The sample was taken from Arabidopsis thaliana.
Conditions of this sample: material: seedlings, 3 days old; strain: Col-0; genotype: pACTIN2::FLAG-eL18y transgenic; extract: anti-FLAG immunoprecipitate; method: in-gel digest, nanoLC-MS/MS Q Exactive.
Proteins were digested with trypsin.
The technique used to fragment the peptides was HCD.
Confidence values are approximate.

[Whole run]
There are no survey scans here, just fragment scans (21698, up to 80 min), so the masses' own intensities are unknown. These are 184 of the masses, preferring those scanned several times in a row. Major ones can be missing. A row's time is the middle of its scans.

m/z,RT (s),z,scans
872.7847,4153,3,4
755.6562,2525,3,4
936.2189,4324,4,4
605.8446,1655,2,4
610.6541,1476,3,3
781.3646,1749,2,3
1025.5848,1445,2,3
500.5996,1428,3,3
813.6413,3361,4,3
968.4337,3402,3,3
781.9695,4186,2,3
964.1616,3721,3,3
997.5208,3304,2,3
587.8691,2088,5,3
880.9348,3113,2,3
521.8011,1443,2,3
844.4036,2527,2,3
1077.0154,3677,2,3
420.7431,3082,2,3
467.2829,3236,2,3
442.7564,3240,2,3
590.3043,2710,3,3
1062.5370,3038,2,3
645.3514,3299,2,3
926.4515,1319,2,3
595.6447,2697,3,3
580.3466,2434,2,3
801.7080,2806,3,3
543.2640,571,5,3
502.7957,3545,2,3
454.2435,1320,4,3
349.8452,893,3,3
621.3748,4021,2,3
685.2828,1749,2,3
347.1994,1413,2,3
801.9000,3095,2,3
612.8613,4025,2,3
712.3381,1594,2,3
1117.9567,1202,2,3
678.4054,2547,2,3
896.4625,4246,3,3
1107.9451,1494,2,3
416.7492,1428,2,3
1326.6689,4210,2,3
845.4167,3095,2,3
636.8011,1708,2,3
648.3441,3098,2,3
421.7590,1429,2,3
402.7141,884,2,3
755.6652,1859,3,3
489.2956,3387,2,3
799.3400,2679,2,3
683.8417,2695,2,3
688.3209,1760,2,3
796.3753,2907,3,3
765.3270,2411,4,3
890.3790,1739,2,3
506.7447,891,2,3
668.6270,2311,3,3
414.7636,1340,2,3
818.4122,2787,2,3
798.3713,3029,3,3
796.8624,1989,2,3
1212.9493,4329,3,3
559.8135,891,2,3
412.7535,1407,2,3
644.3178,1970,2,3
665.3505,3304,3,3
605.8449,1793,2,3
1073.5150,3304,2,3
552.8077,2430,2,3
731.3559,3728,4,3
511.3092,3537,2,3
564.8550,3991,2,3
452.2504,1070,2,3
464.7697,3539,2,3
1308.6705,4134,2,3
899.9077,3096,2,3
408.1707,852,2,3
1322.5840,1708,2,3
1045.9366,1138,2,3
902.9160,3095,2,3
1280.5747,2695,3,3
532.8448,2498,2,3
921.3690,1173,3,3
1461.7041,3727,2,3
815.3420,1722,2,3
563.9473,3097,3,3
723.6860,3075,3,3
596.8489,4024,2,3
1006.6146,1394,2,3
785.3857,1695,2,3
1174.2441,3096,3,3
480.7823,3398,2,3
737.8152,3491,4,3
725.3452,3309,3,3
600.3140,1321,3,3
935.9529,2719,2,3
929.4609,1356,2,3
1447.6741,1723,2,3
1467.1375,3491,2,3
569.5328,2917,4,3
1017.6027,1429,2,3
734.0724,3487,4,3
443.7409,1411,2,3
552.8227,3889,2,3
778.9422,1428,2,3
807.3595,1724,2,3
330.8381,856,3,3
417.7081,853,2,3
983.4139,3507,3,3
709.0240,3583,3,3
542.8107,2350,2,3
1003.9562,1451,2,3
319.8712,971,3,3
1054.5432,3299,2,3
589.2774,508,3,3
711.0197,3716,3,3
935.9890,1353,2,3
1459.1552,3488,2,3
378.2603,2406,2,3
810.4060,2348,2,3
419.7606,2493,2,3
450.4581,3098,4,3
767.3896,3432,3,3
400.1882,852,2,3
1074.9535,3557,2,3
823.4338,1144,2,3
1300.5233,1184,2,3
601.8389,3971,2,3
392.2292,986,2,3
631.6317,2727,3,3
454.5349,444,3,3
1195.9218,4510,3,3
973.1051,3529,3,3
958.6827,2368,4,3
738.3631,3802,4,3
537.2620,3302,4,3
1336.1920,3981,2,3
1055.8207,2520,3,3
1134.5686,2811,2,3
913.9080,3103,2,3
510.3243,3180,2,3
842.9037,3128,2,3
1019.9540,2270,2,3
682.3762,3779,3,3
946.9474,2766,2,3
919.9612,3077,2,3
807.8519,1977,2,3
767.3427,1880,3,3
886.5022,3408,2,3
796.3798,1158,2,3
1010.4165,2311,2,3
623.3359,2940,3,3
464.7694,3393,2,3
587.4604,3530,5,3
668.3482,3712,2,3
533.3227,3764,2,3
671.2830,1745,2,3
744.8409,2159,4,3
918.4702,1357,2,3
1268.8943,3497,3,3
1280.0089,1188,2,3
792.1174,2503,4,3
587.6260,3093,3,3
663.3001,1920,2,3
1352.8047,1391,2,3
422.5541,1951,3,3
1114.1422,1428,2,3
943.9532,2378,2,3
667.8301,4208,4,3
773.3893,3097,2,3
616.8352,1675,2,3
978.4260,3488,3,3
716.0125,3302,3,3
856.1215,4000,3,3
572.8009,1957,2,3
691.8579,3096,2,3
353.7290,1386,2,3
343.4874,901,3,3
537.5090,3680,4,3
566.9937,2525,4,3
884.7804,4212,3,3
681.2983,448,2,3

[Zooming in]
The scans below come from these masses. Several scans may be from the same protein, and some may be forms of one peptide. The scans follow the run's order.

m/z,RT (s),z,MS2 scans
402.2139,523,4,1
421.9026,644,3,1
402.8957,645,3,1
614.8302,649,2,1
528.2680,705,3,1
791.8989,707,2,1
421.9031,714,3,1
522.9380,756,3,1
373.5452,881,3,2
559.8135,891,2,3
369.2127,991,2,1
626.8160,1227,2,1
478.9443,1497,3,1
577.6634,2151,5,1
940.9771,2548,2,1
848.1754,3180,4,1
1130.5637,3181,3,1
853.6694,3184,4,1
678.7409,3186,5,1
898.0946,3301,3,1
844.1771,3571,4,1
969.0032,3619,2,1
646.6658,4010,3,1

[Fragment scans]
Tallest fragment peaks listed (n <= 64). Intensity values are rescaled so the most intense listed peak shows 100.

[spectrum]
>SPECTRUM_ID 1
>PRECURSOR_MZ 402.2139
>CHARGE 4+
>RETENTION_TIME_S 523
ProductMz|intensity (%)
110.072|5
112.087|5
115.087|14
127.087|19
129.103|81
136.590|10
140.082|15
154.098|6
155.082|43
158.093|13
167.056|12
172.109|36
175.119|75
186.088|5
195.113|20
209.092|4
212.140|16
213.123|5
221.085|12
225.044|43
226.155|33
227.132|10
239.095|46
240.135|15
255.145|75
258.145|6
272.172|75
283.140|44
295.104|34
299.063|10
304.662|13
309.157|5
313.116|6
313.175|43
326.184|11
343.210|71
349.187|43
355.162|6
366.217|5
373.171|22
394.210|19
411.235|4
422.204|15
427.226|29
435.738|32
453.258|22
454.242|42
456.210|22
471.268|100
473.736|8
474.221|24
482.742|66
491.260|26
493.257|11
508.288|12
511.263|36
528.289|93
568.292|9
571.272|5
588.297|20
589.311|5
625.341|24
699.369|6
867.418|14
Peptide call: KEDTPKPGQPGQAPR 99%
Ions assigned:
y4: 471.268
y5: 528.289
y1: 175.119
y2: 272.172
y2-NH3: 255.145
y3: 343.210
b9-NH3^2+: 482.742
int(PGQ): 283.140
y6^2+: 313.175
int(PG): 155.082
y9^2+: 454.242
y3^2+: 172.109
y5-NH3: 511.263
int(PK): 226.155
b8^2+: 427.226
b9^2+: 491.260
b4: 474.221
y6: 625.341
b3: 373.171
y4-H2O: 453.258
b4-H2O: 456.210
int(PG-CO): 127.087
b2-H2O: 240.135
y6-NH3^2+: 304.662
y1-NH3: 158.093
int(PKPGQ): 508.288
y3-NH3: 326.184
y14^3+: 493.257
y2^2+: 136.590
b11^2+: 568.292
b6: 699.369
b2: 258.145
b3-H2O: 355.162
b5: 571.272
int(GQ): 186.088
R-NH3 immonium: 112.087
int(KPGQ): 411.235

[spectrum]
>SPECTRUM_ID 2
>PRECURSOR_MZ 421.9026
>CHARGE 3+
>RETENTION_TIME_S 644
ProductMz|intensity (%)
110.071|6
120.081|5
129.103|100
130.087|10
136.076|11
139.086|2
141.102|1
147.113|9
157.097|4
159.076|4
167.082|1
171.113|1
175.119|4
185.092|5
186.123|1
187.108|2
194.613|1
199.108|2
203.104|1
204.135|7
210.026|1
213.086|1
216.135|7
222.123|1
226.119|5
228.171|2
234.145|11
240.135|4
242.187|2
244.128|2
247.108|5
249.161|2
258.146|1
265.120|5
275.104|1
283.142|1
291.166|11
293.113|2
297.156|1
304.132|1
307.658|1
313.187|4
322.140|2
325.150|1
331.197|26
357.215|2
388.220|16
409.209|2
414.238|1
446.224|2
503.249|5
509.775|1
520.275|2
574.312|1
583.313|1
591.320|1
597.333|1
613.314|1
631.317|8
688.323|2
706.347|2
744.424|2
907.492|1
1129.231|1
Peptide call: VKEYLKD(+57.02)PSK 45% or VKEYLK(+57.02)DPSK 20%
Ions assigned (best match):
y1-H2O: 129.103
y3: 331.197
y2: 234.145
Y immonium: 136.076
y1-NH3: 130.087
y1: 147.113
y2-H2O: 216.135
y4: 503.249
y3-H2O^2+: 157.097
y3-H2O: 313.187
b4: 520.275
b2: 228.171
y6: 744.424
b3: 357.215
y7: 907.492
int(LKD(+57.02)): 414.238
y5-NH3^2+: 307.658
y9-NH3^2+: 574.312

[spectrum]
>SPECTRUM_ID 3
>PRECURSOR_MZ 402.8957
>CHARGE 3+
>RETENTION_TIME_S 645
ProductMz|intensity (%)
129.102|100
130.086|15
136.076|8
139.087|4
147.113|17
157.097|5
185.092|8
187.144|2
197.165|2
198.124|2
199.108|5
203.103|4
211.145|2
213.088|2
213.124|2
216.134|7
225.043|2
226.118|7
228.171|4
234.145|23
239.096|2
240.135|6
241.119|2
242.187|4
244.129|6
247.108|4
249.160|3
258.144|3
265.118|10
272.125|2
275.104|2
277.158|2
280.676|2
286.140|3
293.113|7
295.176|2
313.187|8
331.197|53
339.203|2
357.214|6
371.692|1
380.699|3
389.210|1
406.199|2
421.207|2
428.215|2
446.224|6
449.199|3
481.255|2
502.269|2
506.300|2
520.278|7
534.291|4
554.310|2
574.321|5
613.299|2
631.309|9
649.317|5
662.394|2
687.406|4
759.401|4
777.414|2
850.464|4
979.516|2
Peptide call: VKEYLKDPSK 99%
Ions assigned:
y1-H2O: 129.102
y3: 331.197
y2: 234.145
y1: 147.113
y1-NH3: 130.086
int(EY-CO): 265.118
Y immonium: 136.076
y3-H2O: 313.187
int(PS): 185.092
int(EY): 293.113
b4: 520.278
y2-H2O: 216.134
b3: 357.214
int(KD): 244.129
y4: 446.224
int(KE-H2O): 240.135
y5: 574.321
y3-H2O^2+: 157.097
int(KEYL): 534.291
y7: 850.464
int(LK): 242.187
y6: 687.406
b2: 228.171
int(KE): 258.144
int(KEY): 421.207
y4-H2O: 428.215
y8-H2O^2+: 481.255
b4-H2O: 502.269
b2-NH3: 211.145
b3-H2O: 339.203
int(EY-H2O): 275.104
int(DP): 213.088
y8: 979.516
int(EYL): 406.199
y9^2+: 554.310

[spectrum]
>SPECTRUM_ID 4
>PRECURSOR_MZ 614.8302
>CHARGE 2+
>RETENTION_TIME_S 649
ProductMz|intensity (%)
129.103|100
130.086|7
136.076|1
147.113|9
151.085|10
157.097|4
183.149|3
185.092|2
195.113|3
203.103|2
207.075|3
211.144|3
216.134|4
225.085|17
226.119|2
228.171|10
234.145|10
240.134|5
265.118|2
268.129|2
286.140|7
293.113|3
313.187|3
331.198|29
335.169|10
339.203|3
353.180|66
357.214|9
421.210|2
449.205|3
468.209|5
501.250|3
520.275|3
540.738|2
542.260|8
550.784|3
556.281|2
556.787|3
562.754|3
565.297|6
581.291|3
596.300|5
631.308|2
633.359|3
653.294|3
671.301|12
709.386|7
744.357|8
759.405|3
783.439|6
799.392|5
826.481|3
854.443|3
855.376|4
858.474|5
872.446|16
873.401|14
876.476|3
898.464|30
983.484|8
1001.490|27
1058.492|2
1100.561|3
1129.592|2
Compared with scan 3, the neutral mass is about 21.98 Da heavier. The peaks in common include scan 3's b2, b3, b4, y1, y2 and y3. Moved by the same mass: scan 3's y4 to 468.209, y5 to 596.300, y6 to 709.386, y7 to 872.446, y8 to 1001.490.
Peptide call: VKEYLKDPSK with a sodium ion in place of a proton (+21.982 Da); the site is not settled 90%
Ions assigned:
y1-H2O: 129.103
b7: 898.464
y3: 331.198
y8: 1001.490
y7: 872.446
y2: 234.145
b2: 228.171
b3: 357.214
y1: 147.113
y8-H2O: 983.484
int(YLKD(+21.98)): 542.260
y1-NH3: 130.086
y6: 709.386
y9^2+: 565.297
y4: 468.209
y5: 596.300
y2-H2O: 216.134
y9-NH3^2+: 556.787
y7-H2O: 854.443
b3-H2O: 339.203
b2-NH3: 211.144
y3-H2O: 313.187
b5: 633.359
b4: 520.275
y8^2+: 501.250
y9: 1129.592
int(KEY): 421.210
Y immonium: 136.076

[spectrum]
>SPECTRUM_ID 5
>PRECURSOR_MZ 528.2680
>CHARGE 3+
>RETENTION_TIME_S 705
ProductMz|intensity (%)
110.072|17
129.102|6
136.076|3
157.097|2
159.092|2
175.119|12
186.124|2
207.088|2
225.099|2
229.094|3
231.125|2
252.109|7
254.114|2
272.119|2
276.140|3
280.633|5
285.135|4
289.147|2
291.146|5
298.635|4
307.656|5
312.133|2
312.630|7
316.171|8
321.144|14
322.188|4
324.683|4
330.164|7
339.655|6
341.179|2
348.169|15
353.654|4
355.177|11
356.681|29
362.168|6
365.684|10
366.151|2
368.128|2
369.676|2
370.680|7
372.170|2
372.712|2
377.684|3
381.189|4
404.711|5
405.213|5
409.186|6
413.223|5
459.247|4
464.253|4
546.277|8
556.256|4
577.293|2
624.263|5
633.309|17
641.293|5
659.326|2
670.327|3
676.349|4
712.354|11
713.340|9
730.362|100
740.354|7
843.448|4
Peptide call: M(+15.99)KHNNVIPSSHFR 99%
Ions assigned:
y6: 730.362
y6-H2O^2+: 356.681
H immonium: 110.072
y5: 633.309
b5^2+: 321.144
y1: 175.119
y6-H2O: 712.354
y6^2+: 365.684
y6-NH3: 713.340
y4: 546.277
b5-NH3^2+: 312.630
int(HN): 252.109
b6^2+: 370.680
b6: 740.354
b6-NH3^2+: 362.168
int(PSSH): 409.186
b5: 641.293
y7-H2O^2+: 413.223
b5-NH3: 624.263
y2: 322.188
y7: 843.448
y3: 459.247
int(HF): 285.135
b6-CH4SO: 676.349
int(NN): 229.094
b2: 276.140
int(HNN): 366.151
int(SH): 225.099
int(SHF): 372.170
y10-NH3^2+: 577.293
int(SSH): 312.133
int(SH-H2O): 207.088

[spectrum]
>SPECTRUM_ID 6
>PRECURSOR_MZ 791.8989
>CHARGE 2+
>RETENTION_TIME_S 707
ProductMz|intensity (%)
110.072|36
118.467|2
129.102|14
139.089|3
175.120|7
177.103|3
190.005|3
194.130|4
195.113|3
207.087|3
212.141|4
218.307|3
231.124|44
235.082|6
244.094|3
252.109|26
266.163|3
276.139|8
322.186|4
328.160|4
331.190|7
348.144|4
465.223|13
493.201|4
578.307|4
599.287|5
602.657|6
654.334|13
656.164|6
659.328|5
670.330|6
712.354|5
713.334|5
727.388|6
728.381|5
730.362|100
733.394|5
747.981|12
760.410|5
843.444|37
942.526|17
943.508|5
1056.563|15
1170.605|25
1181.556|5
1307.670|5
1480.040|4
The same neutral mass as scan 5, in a different charge state and at about the same time. Recurring here: that scan's b2, y1, y2, y6 and y7.
Peptide call: M(+15.99)KHNNVIPSSHFR 99%
Ions assigned:
y6: 730.362
y7: 843.444
H immonium: 110.072
int(HN): 252.109
y10: 1170.605
y8: 942.526
y9: 1056.563
int(HNNV): 465.223
y11^2+: 654.334
b2: 276.139
y1: 175.120
y6-H2O: 712.354
y11: 1307.670
y6-NH3: 713.334
int(NNV): 328.160
y2: 322.186
b2-CH4SO: 212.141
int(KH): 266.163

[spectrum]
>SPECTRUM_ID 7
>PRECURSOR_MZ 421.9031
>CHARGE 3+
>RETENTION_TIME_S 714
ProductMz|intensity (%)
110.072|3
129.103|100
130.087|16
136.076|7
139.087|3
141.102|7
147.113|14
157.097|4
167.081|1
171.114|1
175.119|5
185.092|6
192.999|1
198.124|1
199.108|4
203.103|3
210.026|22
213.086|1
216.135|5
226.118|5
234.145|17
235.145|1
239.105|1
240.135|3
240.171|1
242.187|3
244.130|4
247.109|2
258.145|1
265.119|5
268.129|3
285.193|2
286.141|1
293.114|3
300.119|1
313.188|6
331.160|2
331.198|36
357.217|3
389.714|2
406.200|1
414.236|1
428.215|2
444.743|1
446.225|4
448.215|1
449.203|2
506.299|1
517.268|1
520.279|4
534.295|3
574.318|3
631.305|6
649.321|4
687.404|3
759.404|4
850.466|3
Relative to scan 3, the neutral mass is about 57.02 Da heavier. The peaks in common include that scan's y1, y2, y3, y4, y5, y6 and y7. Moved by the same mass: that scan's b2 to 285.193, b3 to 414.236.
Peptide call: (+57.02)-VKEYLKDPSK 75%
Ions assigned:
a1: 129.103
y3: 331.198
y2: 234.145
y1-NH3: 130.087
y1: 147.113
Y immonium: 136.076
int(PS): 185.092
y3-H2O: 313.188
y2-H2O: 216.135
int(EY-CO): 265.119
b1: 157.097
int(YLKD): 520.279
int(KD): 244.130
y4: 446.225
b3-NH3^2+: 199.108
int(KE-H2O): 240.135
y6: 687.404
int(LK): 242.187
int(EY): 293.114
int(KEYL): 534.295
y7: 850.466
y5: 574.318
int(LKD): 357.217
b2: 285.193
y4-H2O: 428.215
int(DP): 213.086
int(PS-H2O): 167.081
int(EYL): 406.200
int(KE): 258.145
b3: 414.236
int(DPS): 300.119

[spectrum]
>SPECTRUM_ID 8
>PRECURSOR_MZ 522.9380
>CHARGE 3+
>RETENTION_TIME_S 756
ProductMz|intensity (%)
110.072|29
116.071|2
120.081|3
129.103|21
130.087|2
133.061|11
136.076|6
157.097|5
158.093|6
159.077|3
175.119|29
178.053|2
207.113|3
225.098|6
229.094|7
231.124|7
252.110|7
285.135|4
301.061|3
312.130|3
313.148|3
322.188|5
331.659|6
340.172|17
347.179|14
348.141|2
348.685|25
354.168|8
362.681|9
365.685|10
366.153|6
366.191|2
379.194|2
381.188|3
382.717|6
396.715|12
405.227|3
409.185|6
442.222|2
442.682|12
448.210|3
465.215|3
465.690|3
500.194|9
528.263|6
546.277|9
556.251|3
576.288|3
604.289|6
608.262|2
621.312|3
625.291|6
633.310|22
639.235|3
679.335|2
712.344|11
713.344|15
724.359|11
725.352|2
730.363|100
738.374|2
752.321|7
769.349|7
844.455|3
Against scan 5, this peptide measures about 15.99 Da lighter. Shared peaks include scan 5's y1, y2, y4, y5, y6 and y6^2+. Moved by the same mass, divided by the ion's charge: scan 5's b5 to 625.291, b5^2+ to 313.148, b6 to 724.359, b6^2+ to 362.681.
Peptide call: MKHNNVIPSSHFR 99%
Ions assigned:
y6: 730.363
y1: 175.119
H immonium: 110.072
y5: 633.310
y6-NH3: 713.344
y6-H2O: 712.344
b6: 724.359
y6^2+: 365.685
y4: 546.277
b6^2+: 362.681
b6-NH3^2+: 354.168
int(HN): 252.110
int(NN): 229.094
int(SH): 225.098
y1-NH3: 158.093
y4-H2O: 528.263
int(HNN): 366.153
int(PSSH): 409.185
b5: 625.291
y2: 322.188
int(HF): 285.135
b5^2+: 313.148
int(PSSHF): 556.251
F immonium: 120.081
int(SSH): 312.130
y3-NH3: 442.222
b5-NH3: 608.262
b3-H2O: 379.194

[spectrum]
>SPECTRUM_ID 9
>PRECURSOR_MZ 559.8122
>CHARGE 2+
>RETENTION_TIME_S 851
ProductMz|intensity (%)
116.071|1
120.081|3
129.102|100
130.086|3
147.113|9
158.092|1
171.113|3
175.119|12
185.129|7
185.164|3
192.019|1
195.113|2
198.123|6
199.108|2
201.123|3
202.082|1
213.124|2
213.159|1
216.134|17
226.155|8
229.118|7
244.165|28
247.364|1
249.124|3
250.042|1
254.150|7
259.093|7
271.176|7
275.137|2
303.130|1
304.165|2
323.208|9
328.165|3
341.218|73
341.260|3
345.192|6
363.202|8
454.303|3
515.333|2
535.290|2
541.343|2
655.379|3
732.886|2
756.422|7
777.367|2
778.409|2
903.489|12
Peptide call: SKFTSNLPPK 99%
Ions assigned:
y1-H2O: 129.102
y3: 341.218
y2: 244.165
b2: 216.134
y8: 903.489
y1: 147.113
y3-H2O: 323.208
y2-H2O: 226.155
b3: 363.202
y7: 756.422
b2-H2O: 198.123
b3-H2O: 345.192
y6: 655.379
F immonium: 120.081
y1-NH3: 130.086
int(FT): 249.124
y4: 454.303
b2-NH3: 199.108
int(PP): 195.113
b7: 778.409
int(SN): 202.082
int(TSN): 303.130

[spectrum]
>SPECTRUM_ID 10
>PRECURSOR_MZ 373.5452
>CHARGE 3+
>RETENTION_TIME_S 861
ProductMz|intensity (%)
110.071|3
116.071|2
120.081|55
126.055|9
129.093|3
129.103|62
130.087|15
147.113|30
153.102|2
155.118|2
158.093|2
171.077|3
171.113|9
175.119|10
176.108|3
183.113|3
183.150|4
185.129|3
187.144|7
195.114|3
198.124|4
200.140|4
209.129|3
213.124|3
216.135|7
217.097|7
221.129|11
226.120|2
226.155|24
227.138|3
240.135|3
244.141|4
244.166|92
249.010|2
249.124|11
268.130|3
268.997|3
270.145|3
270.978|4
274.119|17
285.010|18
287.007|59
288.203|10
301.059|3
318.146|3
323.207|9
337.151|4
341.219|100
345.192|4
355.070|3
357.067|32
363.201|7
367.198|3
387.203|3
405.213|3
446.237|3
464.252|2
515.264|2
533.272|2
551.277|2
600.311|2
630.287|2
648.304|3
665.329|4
Same neutral mass as scan 9, in a different charge state and at about the same time. The peaks in common include scan 9's b2, b3, y1, y2 and y3.
Peptide call: SKFTSNLPPK 99%
Ions assigned:
y3: 341.219
y2: 244.166
y1-H2O: 129.103
F immonium: 120.081
y1: 147.113
y2-H2O: 226.155
y1-NH3: 130.087
int(FT-CO): 221.129
int(FT): 249.124
y3-H2O: 323.207
y3^2+: 171.113
b3: 363.201
b2: 216.135
b3-H2O: 345.192
b2-H2O: 198.124
b6: 665.329
int(PP): 195.114
b6-NH3: 648.304
b4-H2O: 446.237
y2-NH3: 227.138
b4: 464.252
b5-H2O: 533.272
b5: 551.277

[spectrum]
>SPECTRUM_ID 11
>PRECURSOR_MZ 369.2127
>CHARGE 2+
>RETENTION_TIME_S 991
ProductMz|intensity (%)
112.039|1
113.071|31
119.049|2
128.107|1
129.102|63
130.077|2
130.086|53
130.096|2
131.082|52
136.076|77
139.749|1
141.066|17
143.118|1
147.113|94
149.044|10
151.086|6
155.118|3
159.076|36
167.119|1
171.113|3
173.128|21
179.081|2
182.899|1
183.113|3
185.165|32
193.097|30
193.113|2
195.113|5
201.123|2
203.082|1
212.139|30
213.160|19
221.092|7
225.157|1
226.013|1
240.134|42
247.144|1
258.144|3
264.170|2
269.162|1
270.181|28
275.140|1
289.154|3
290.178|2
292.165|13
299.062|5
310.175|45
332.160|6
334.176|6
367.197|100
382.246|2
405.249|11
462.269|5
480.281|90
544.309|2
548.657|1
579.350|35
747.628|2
Peptide call: GTVLGYK 98%
Ions assigned:
y3: 367.197
y1: 147.113
y4: 480.281
Y immonium: 136.076
y1-H2O: 129.102
y1-NH3: 130.086
a2: 131.082
y2: 310.175
b3-H2O: 240.134
b2: 159.076
y5: 579.350
int(VL-CO): 185.165
int(GY-CO): 193.097
int(VLG): 270.181
int(TV-CO): 173.128
int(VL): 213.160
b2-H2O: 141.066
y2-H2O: 292.165
int(GY): 221.092
int(LGY): 334.176
y4-H2O: 462.269
b3: 258.144
int(LG): 171.113
int(TV-H2O): 183.113
y5^2+: 290.178
int(TV): 201.123
int(LG-CO): 143.118

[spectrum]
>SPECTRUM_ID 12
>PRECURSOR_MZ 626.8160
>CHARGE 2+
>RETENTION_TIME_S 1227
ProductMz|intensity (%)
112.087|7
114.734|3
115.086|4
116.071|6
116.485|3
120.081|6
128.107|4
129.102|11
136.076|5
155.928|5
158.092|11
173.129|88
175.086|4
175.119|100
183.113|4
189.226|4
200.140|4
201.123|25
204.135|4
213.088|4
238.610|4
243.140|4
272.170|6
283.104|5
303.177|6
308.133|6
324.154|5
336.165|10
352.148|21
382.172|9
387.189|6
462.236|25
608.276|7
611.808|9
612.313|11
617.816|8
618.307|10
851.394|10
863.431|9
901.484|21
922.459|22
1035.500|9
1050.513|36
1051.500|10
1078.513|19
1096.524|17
Peptide call: SLEGLQSNVQR plus a sodium ion in place of a proton (+21.982 Da), site not determined 90%
Ions assigned:
y1: 175.119
a2: 173.129
a10: 1050.513
b2: 201.123
b3: 352.148
y8: 901.484
b10: 1078.513
y1-NH3: 158.092
b8: 851.394
p-NH3^2+: 618.307
p-H2O^2+: 617.816
R-NH3 immonium: 112.087
y2: 303.177
a3: 324.154
b2-H2O: 183.113

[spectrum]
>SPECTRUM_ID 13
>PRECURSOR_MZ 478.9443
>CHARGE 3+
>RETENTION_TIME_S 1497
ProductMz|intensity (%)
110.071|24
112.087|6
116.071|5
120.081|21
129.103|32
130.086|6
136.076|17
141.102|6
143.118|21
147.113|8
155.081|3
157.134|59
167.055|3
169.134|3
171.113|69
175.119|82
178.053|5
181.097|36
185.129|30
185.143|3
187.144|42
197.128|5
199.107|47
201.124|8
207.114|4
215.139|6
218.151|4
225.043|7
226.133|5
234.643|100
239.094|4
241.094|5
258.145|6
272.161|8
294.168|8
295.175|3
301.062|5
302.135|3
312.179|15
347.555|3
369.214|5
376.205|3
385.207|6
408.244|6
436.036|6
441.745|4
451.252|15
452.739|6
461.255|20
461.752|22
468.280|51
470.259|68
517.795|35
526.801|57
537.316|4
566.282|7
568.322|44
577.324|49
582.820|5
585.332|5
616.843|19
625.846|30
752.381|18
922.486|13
Peptide call: LAPTIGISVDHRR 99%
Ions assigned:
y3^2+: 234.643
y1: 175.119
int(IG): 171.113
y8^2+: 470.259
a2: 157.134
y9^2+: 526.801
y3: 468.280
y10^2+: 577.324
int(PT): 199.107
y10-H2O^2+: 568.322
int(TI-CO): 187.144
int(PT-H2O): 181.097
y9-H2O^2+: 517.795
b2: 185.129
y11^2+: 625.846
H immonium: 110.071
y8-H2O^2+ 13C: 461.752
int(IG-CO): 143.118
y8-H2O^2+: 461.255
y11-H2O^2+: 616.843
y6-NH3: 752.381
y3-NH3: 451.252
y8-NH3: 922.486
int(HR): 294.168
int(TIG): 272.161
int(IS): 201.124
y4-NH3: 566.282
y6^2+: 385.207
R-NH3 immonium: 112.087
int(TI): 215.139
int(GIS): 258.145
int(PTIG): 369.214
int(TI-H2O): 197.128
y3-NH3^2+: 226.133
y7^2+: 441.745
int(SVD): 302.135
y6-H2O^2+: 376.205

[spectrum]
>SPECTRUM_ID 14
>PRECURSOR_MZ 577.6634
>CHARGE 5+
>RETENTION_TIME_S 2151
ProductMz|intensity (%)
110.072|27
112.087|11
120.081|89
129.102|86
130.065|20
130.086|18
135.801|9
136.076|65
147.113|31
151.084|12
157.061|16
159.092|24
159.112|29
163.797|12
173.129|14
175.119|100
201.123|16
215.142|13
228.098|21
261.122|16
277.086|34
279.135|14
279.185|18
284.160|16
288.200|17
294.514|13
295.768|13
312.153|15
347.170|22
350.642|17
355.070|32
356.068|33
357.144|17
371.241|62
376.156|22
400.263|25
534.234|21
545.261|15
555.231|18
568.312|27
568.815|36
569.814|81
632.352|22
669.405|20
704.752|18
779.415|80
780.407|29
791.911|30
Peptide call: unidentified

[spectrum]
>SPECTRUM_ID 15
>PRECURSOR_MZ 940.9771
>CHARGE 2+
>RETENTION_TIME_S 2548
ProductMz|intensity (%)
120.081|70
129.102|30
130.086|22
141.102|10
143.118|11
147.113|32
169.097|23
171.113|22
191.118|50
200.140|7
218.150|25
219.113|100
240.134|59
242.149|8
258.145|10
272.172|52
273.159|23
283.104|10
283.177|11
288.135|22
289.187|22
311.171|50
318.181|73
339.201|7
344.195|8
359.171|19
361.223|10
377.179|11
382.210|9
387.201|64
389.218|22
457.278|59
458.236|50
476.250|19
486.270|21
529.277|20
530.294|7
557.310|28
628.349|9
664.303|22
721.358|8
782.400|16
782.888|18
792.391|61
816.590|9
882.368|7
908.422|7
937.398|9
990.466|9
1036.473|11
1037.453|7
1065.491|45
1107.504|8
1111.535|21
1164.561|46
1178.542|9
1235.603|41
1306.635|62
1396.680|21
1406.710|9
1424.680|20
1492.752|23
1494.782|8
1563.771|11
Peptide call: FAVASVAAVSADAGGGAPAAAK and a sodium ion in place of a proton (+21.982 Da), position not fixed by the fragments 90%
Ions assigned:
b2: 219.113
b3: 318.181
F immonium: 120.081
y16: 1306.635
int(APA): 240.134
y5: 457.278
b5-H2O: 458.236
a2: 191.118
int(APAA): 311.171
y14: 1164.561
y13: 1065.491
y15: 1235.603
y1: 147.113
y1-H2O: 129.102
b6-H2O: 557.310
y2: 218.150
int(AP): 169.097
y3: 289.187
b4: 389.218
y1-NH3: 130.086
int(AV): 171.113
a17: 1396.680
b12: 1111.535
b17: 1424.680
b5: 476.250
y19: 1563.771
int(AV-CO): 143.118
int(VAS): 258.145
a4: 361.223
int(AP-CO): 141.102
b7-H2O: 628.349
int(AVA): 242.149
y2-H2O: 200.140

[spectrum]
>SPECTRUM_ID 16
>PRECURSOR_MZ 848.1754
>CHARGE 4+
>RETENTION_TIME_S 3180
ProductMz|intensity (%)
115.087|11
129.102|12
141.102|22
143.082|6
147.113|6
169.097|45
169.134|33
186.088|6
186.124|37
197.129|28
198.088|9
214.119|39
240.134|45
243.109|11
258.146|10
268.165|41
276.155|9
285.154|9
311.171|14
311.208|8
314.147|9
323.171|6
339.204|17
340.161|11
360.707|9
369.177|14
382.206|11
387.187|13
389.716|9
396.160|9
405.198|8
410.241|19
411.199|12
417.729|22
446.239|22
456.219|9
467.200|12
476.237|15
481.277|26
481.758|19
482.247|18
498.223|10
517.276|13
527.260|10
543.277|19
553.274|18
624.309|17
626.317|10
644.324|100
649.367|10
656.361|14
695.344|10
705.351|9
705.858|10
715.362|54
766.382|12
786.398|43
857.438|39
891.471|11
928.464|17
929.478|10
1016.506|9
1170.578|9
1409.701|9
Peptide call: NVTDLIM(+15.99)NVGAGGGGGAPVAAAAPAAGGGAAAAAPAAEEK 90%
Ions assigned:
y6: 644.324
y7: 715.362
int(AP): 169.097
int(AAP): 240.134
y8: 786.398
int(APV): 268.165
b2: 214.119
y9: 857.438
a2: 186.124
int(PV-CO): 169.134
int(PV): 197.129
int(PVAAAA): 481.277
int(AP-CO): 141.102
b5: 543.277
int(PVAAA): 410.241
int(APVA): 339.204
y4: 476.237
b6: 656.361
int(PAAE): 369.177
int(AAAP): 311.171
y3-H2O: 387.187
int(PAAGGG): 411.199
y1-H2O: 129.102
int(GAGG): 243.109
int(AA-CO): 115.087
y17^2+ 13C: 705.858
int(PAAEE): 498.223
y6-H2O: 626.317
y2-H2O: 258.146
y17^2+: 705.351
b9: 1016.506
y14: 1170.578
y17: 1409.701
y2: 276.155
int(VGAG): 285.154
y3: 405.198
y1: 147.113
int(AA): 143.082
int(GAG): 186.088

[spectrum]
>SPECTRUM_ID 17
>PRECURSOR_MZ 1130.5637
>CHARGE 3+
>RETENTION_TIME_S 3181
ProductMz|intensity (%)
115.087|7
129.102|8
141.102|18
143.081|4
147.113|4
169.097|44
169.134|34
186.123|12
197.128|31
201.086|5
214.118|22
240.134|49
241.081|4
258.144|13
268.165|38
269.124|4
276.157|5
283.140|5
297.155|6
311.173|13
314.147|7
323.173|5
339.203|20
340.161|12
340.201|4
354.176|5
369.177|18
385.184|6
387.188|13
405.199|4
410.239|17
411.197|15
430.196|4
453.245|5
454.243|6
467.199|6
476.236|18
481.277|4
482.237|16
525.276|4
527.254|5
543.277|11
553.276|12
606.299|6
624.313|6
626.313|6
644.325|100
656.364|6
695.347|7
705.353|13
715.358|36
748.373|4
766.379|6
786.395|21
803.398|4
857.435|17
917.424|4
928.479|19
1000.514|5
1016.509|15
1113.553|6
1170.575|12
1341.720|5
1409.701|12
The same neutral mass as scan 16, in a different charge state and at about the same time. Shared peaks include scan 16's y4, y6, y7, y8, y9, y14, y17 and y17^2+.
Peptide call: NVTDLIM(+15.99)NVGAGGGGGAPVAAAAPAAGGGAAAAAPAAEEK 90%
Ions assigned:
y6: 644.325
int(AAP): 240.134
int(AP): 169.097
int(APV): 268.165
y7: 715.358
int(PV-CO): 169.134
int(PV): 197.128
b2: 214.118
y8: 786.395
int(APVA): 339.203
y10: 928.479
int(PAAE): 369.177
int(AP-CO): 141.102
y4: 476.236
int(PVAAA): 410.239
y9: 857.435
b9: 1016.509
int(PAAGGG): 411.197
int(AAAP): 311.173
y17^2+: 705.353
y3-H2O: 387.188
y2-H2O: 258.144
y14: 1170.575
y17: 1409.701
a2: 186.123
b5: 543.277
y1-H2O: 129.102
int(AA-CO): 115.087
b3-H2O: 297.155
y8-NH3^2+: 385.184
y6-H2O: 626.313
b6: 656.364
y13: 1113.553
int(AE): 201.086
int(PAAGG): 354.176
int(GGAP): 283.140
y25-H2O^2+: 1000.514
y2: 276.157
b4: 430.196
y1: 147.113
int(AA): 143.081
int(PVAAAA): 481.277
b7: 803.398
y3: 405.199

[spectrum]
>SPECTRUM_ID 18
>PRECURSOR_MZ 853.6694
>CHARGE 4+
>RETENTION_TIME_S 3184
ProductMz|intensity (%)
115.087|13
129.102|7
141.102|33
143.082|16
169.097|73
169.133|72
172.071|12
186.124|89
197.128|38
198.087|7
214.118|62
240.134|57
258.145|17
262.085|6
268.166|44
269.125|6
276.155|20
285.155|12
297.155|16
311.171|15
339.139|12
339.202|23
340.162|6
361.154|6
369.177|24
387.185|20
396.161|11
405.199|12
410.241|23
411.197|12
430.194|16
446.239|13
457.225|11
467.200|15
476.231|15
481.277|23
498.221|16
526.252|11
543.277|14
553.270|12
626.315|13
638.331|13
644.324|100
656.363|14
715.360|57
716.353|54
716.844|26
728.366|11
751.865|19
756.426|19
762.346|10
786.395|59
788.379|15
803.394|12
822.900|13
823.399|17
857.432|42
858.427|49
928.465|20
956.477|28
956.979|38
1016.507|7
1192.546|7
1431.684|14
Peptide call: no confident match

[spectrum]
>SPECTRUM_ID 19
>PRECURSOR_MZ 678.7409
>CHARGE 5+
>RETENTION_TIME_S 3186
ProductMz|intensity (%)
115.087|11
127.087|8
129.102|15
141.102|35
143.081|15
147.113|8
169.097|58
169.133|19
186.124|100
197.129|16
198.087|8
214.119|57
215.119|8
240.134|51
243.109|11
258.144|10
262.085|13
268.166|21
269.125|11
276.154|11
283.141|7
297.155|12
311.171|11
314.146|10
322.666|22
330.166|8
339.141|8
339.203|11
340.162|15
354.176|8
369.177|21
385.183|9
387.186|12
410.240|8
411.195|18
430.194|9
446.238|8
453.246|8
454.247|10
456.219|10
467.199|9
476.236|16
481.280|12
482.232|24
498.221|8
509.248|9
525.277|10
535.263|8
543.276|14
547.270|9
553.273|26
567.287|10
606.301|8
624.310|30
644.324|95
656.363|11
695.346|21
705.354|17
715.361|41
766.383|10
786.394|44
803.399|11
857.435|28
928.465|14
Same neutral mass as scan 17, at another charge and at about the same time. The peaks in common include that scan's y2, y4, y6, y7, y8, y9, y10 and y17^2+.
Peptide call: NVTDLIM(+15.99)NVGAGGGGGAPVAAAAPAAGGGAAAAAPAAEEK 90%
Ions assigned:
a2: 186.124
y6: 644.324
int(AP): 169.097
b2: 214.119
int(AAP): 240.134
y8: 786.394
y7: 715.361
int(AP-CO): 141.102
y9: 857.435
y6^2+: 322.666
int(APV): 268.166
int(PAAE): 369.177
int(PV-CO): 169.133
int(PAAGGG): 411.195
y17^2+: 705.354
int(PV): 197.129
y4: 476.236
y1-H2O: 129.102
int(AA): 143.081
y10: 928.465
b5: 543.276
int(M(+15.99)N): 262.085
b3-H2O: 297.155
y3-H2O: 387.186
int(PVAAAA): 481.280
int(AAAP): 311.171
y2: 276.154
b7: 803.399
int(GAGG): 243.109
int(APVA): 339.203
b6: 656.363
int(AA-CO): 115.087
y2-H2O: 258.144
y5: 547.270
b4: 430.194
int(PAAEE): 498.221
int(TDL): 330.166
b2 13C: 215.119
int(PAAGG): 354.176
y1: 147.113
int(PVAAA): 410.240
int(GGAP): 283.141

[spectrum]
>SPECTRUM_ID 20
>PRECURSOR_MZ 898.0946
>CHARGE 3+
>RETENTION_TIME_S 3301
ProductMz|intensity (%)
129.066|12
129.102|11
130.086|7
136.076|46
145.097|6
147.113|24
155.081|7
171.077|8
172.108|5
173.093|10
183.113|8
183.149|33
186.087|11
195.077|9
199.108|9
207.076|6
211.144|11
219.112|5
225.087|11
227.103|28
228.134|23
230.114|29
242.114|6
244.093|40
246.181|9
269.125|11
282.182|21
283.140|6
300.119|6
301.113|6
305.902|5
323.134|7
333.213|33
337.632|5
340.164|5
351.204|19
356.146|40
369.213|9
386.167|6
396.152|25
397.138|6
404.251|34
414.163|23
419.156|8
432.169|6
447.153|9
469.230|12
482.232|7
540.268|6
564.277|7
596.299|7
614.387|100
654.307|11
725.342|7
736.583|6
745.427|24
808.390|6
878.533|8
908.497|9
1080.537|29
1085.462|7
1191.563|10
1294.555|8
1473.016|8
Peptide call: AGDSTPEELANATQVQGDYMPIASVK 90%
Ions assigned:
y6: 614.387
Y immonium: 136.076
int(PEE): 356.146
b3: 244.093
y4: 404.251
y3: 333.213
int(PI-CO): 183.149
int(TQ): 230.114
y10: 1080.537
int(PE): 227.103
y1: 147.113
y7: 745.427
int(QV): 228.134
b5-H2O: 414.163
int(PIA): 282.182
b2: 129.066
int(PEEL): 469.230
int(PI): 211.144
y1-H2O: 129.102
int(AN): 186.087
int(PEELAN): 654.307
int(AT): 173.093
y11-NH3: 1191.563
y8: 908.497
y2: 246.181
int(TP): 199.108
int(PIAS): 369.213
int(AT-H2O): 155.081
y1-NH3: 130.086
int(QGD): 301.113
b5: 432.169
int(PEELA): 540.268
int(AT-CO): 145.097

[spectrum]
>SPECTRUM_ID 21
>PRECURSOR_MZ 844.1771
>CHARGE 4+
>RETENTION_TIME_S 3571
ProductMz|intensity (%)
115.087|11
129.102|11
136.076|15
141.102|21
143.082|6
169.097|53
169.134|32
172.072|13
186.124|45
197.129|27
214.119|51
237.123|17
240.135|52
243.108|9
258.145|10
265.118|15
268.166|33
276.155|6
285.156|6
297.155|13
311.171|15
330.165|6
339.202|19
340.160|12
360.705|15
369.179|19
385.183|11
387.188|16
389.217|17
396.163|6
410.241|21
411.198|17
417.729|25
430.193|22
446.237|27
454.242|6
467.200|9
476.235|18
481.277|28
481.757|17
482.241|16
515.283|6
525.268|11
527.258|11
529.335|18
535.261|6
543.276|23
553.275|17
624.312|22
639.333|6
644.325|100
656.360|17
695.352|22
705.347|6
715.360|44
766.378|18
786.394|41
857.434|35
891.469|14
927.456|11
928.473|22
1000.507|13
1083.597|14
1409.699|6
Against scan 19, the neutral mass is about 15.99 Da lighter. The peaks in common include that scan's y2, y4, y6, y7, y8, y9, y10 and y17^2+.
Peptide call: NVTDLIMNVGAGGGGGAPVAAAAPAAGGGAAAAAPAAEEK 90%
Ions assigned:
y6: 644.325
int(AP): 169.097
int(AAP): 240.135
b2: 214.119
a2: 186.124
y7: 715.360
y8: 786.394
y9: 857.434
int(APV): 268.166
int(PV-CO): 169.134
int(PVAAAA): 481.277
int(PV): 197.129
b5: 543.276
y10: 928.473
b4: 430.193
int(PVAAA): 410.241
int(AP-CO): 141.102
int(APVA): 339.202
int(PAAE): 369.179
y4: 476.235
int(PAAGGG): 411.198
b6: 656.360
y3-H2O: 387.188
int(AAAP): 311.171
b9: 1000.507
b3-H2O: 297.155
int(GGG): 172.072
int(AA-CO): 115.087
b5-H2O: 525.268
y1-H2O: 129.102
y8-NH3^2+: 385.183
y2-H2O: 258.145
int(GAGG): 243.108
y2: 276.155
int(VGAG): 285.156
int(AA): 143.082
int(TDL): 330.165
b6-NH3: 639.333
y17^2+: 705.347
y17: 1409.699
a5: 515.283

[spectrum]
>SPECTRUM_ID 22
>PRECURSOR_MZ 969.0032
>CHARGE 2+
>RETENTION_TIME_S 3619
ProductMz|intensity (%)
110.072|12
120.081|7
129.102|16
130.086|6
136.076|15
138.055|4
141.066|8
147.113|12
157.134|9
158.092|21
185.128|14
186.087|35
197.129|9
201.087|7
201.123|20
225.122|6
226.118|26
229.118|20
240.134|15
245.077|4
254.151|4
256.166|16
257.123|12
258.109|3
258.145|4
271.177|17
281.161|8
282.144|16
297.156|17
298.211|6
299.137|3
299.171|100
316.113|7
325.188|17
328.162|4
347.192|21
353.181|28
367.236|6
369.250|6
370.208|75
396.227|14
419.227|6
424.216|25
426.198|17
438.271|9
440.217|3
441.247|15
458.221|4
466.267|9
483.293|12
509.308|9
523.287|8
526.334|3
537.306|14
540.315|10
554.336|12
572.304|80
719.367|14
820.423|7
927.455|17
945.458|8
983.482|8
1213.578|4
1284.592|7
Peptide call: NALAIAVATEYTFPQAEK 99%
Ions assigned:
b3: 299.171
y5: 572.304
b4: 370.208
b2: 186.087
b4-NH3: 353.181
int(PQ): 226.118
y3: 347.192
a2: 158.092
int(PQAE): 426.198
int(PQA): 297.156
a3: 271.177
y1-H2O: 129.102
int(ALA): 256.166
b3-NH3: 282.144
Y immonium: 136.076
y6: 719.367
int(AL): 185.128
b6-NH3: 537.306
y1: 147.113
b5: 483.293
int(AL-CO): 157.134
b5-NH3: 466.267
b3-H2O: 281.161
y8: 983.482
F immonium: 120.081
int(AE): 201.087
y7: 820.423
y1-NH3: 130.086
int(LAI): 298.211
int(ALAI): 369.250
y4-NH3: 458.221
y2-H2O: 258.145
y10: 1213.578

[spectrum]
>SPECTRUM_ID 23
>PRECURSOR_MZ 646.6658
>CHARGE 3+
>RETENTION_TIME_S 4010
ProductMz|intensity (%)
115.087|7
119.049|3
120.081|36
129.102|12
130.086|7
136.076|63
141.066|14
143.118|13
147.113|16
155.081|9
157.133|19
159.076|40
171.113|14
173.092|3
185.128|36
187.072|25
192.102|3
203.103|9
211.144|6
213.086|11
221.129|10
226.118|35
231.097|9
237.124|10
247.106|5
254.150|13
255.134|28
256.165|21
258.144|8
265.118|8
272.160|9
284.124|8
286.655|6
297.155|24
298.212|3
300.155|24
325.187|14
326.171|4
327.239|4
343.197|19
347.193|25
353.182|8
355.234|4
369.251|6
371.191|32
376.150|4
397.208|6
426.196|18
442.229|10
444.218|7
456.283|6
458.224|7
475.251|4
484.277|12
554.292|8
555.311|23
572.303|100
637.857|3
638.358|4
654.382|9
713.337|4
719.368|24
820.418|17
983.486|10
Relative to scan 22, the neutral mass is about 0.98 Da heavier. Shared peaks include scan 22's y1, y3, y5, y6, y7 and y8. Shifted by that mass: that scan's b2 to 187.072, b3 to 300.155, b4 to 371.191, b5 to 484.277.
Peptide call: N(+0.98)ALAIAVATEYTFPQAEK 98%
Ions assigned:
y5: 572.303
Y immonium: 136.076
a2: 159.076
F immonium: 120.081
int(AL): 185.128
int(PQ): 226.118
b4: 371.191
b2: 187.072
y3: 347.193
b3: 300.155
int(PQA): 297.155
y6: 719.368
b6: 555.311
int(ALA): 256.165
int(AL-CO): 157.133
a4: 343.197
int(PQAE): 426.196
y7: 820.418
y1: 147.113
int(AV): 171.113
int(AV-CO): 143.118
y1-H2O: 129.102
b5: 484.277
int(TE-H2O): 213.086
y8: 983.486
int(YT-CO): 237.124
b7: 654.382
int(TE): 231.097
int(TE-CO): 203.103
a3: 272.160
int(AT-H2O): 155.081
int(YT): 265.118
b4-H2O: 353.182
y2-H2O: 258.144
y5-H2O: 554.292
y4-NH3: 458.224
y1-NH3: 130.086
y5^2+: 286.655
int(ALAI): 369.251
a5: 456.283
int(YT-H2O): 247.106
y4: 475.251
int(AIAV): 355.234
int(AT): 173.092
int(LAI): 298.212

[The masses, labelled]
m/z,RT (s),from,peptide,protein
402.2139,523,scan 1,KEDTPKPGQPGQAPR,RPS26A (or a close relative)
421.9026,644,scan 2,VKEYLKD(+57.02)PSK (only a guess),"RPP0B, if the peptide is right"
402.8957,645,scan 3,VKEYLKDPSK,RPP0B
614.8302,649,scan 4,VKEYLKDPSK with a sodium ion in place of a proton (+21.982 Da); the site is not settled,RPP0B
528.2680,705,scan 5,M(+15.99)KHNNVIPSSHFR,RPL13D
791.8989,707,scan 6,M(+15.99)KHNNVIPSSHFR,RPL13D
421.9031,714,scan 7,(+57.02)-VKEYLKDPSK (uncertain),"RPP0B, if the peptide is right"
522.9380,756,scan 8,MKHNNVIPSSHFR,RPL13D
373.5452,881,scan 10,SKFTSNLPPK,RPL35AD (or a close relative)
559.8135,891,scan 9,SKFTSNLPPK,RPL35AD (or a close relative)
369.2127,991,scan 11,GTVLGYK,RPL35AD (or a close relative)
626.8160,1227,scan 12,SLEGLQSNVQR with a sodium ion in place of a proton (+21.982 Da); the site is not settled,RPL13D
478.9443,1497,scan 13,LAPTIGISVDHRR,RPL13D
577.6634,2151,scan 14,unknown,-
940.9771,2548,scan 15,FAVASVAAVSADAGGGAPAAAK with a sodium ion in place of a proton (+21.982 Da) (unlocalised),RPP0B
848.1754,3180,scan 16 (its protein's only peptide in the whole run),NVTDLIM(+15.99)NVGAGGGGGAPVAAAAPAAGGGAAAAAPAAEEK,Pyruvate dehydrogenase E1 component subunit alpha (A0A7G2DRX4) (rests on one peptide)
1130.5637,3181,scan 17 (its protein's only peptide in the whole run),NVTDLIM(+15.99)NVGAGGGGGAPVAAAAPAAGGGAAAAAPAAEEK,Pyruvate dehydrogenase E1 component subunit alpha (A0A7G2DRX4) (rests on one peptide)
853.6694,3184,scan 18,unknown,-
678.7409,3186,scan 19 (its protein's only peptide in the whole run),NVTDLIM(+15.99)NVGAGGGGGAPVAAAAPAAGGGAAAAAPAAEEK,Pyruvate dehydrogenase E1 component subunit alpha (A0A7G2DRX4) (rests on one peptide)
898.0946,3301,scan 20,AGDSTPEELANATQVQGDYMPIASVK,RPL13D
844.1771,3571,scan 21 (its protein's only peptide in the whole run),NVTDLIMNVGAGGGGGAPVAAAAPAAGGGAAAAAPAAEEK,Pyruvate dehydrogenase E1 component subunit alpha (A0A7G2DRX4) (rests on one peptide)
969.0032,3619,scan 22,NALAIAVATEYTFPQAEK,RPP0B
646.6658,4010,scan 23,N(+0.98)ALAIAVATEYTFPQAEK,RPP0B

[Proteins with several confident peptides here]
- Scans 3, 4, 15, 22 and 23: 3 peptides of Large ribosomal subunit protein uL10y (RPP0B, Q42112). These scans cover residues 249-298 of its 320 residues. Scans 2 and 7 may belong here too.
- Scans 5, 6, 8, 12, 13 and 20: 4 peptides of Large ribosomal subunit protein eL13x (RPL13D, Q9FF90). These scans cover residues 1-13, 88-100, 104-114 and 134-159 of its 206 residues.
- Scans 9, 10 and 11: 2 peptides of Large ribosomal subunit protein eL33x (RPL35AD, P51422). These scans cover residues 15-21 and 87-96 of its 111 residues. Each could also come from a close relative.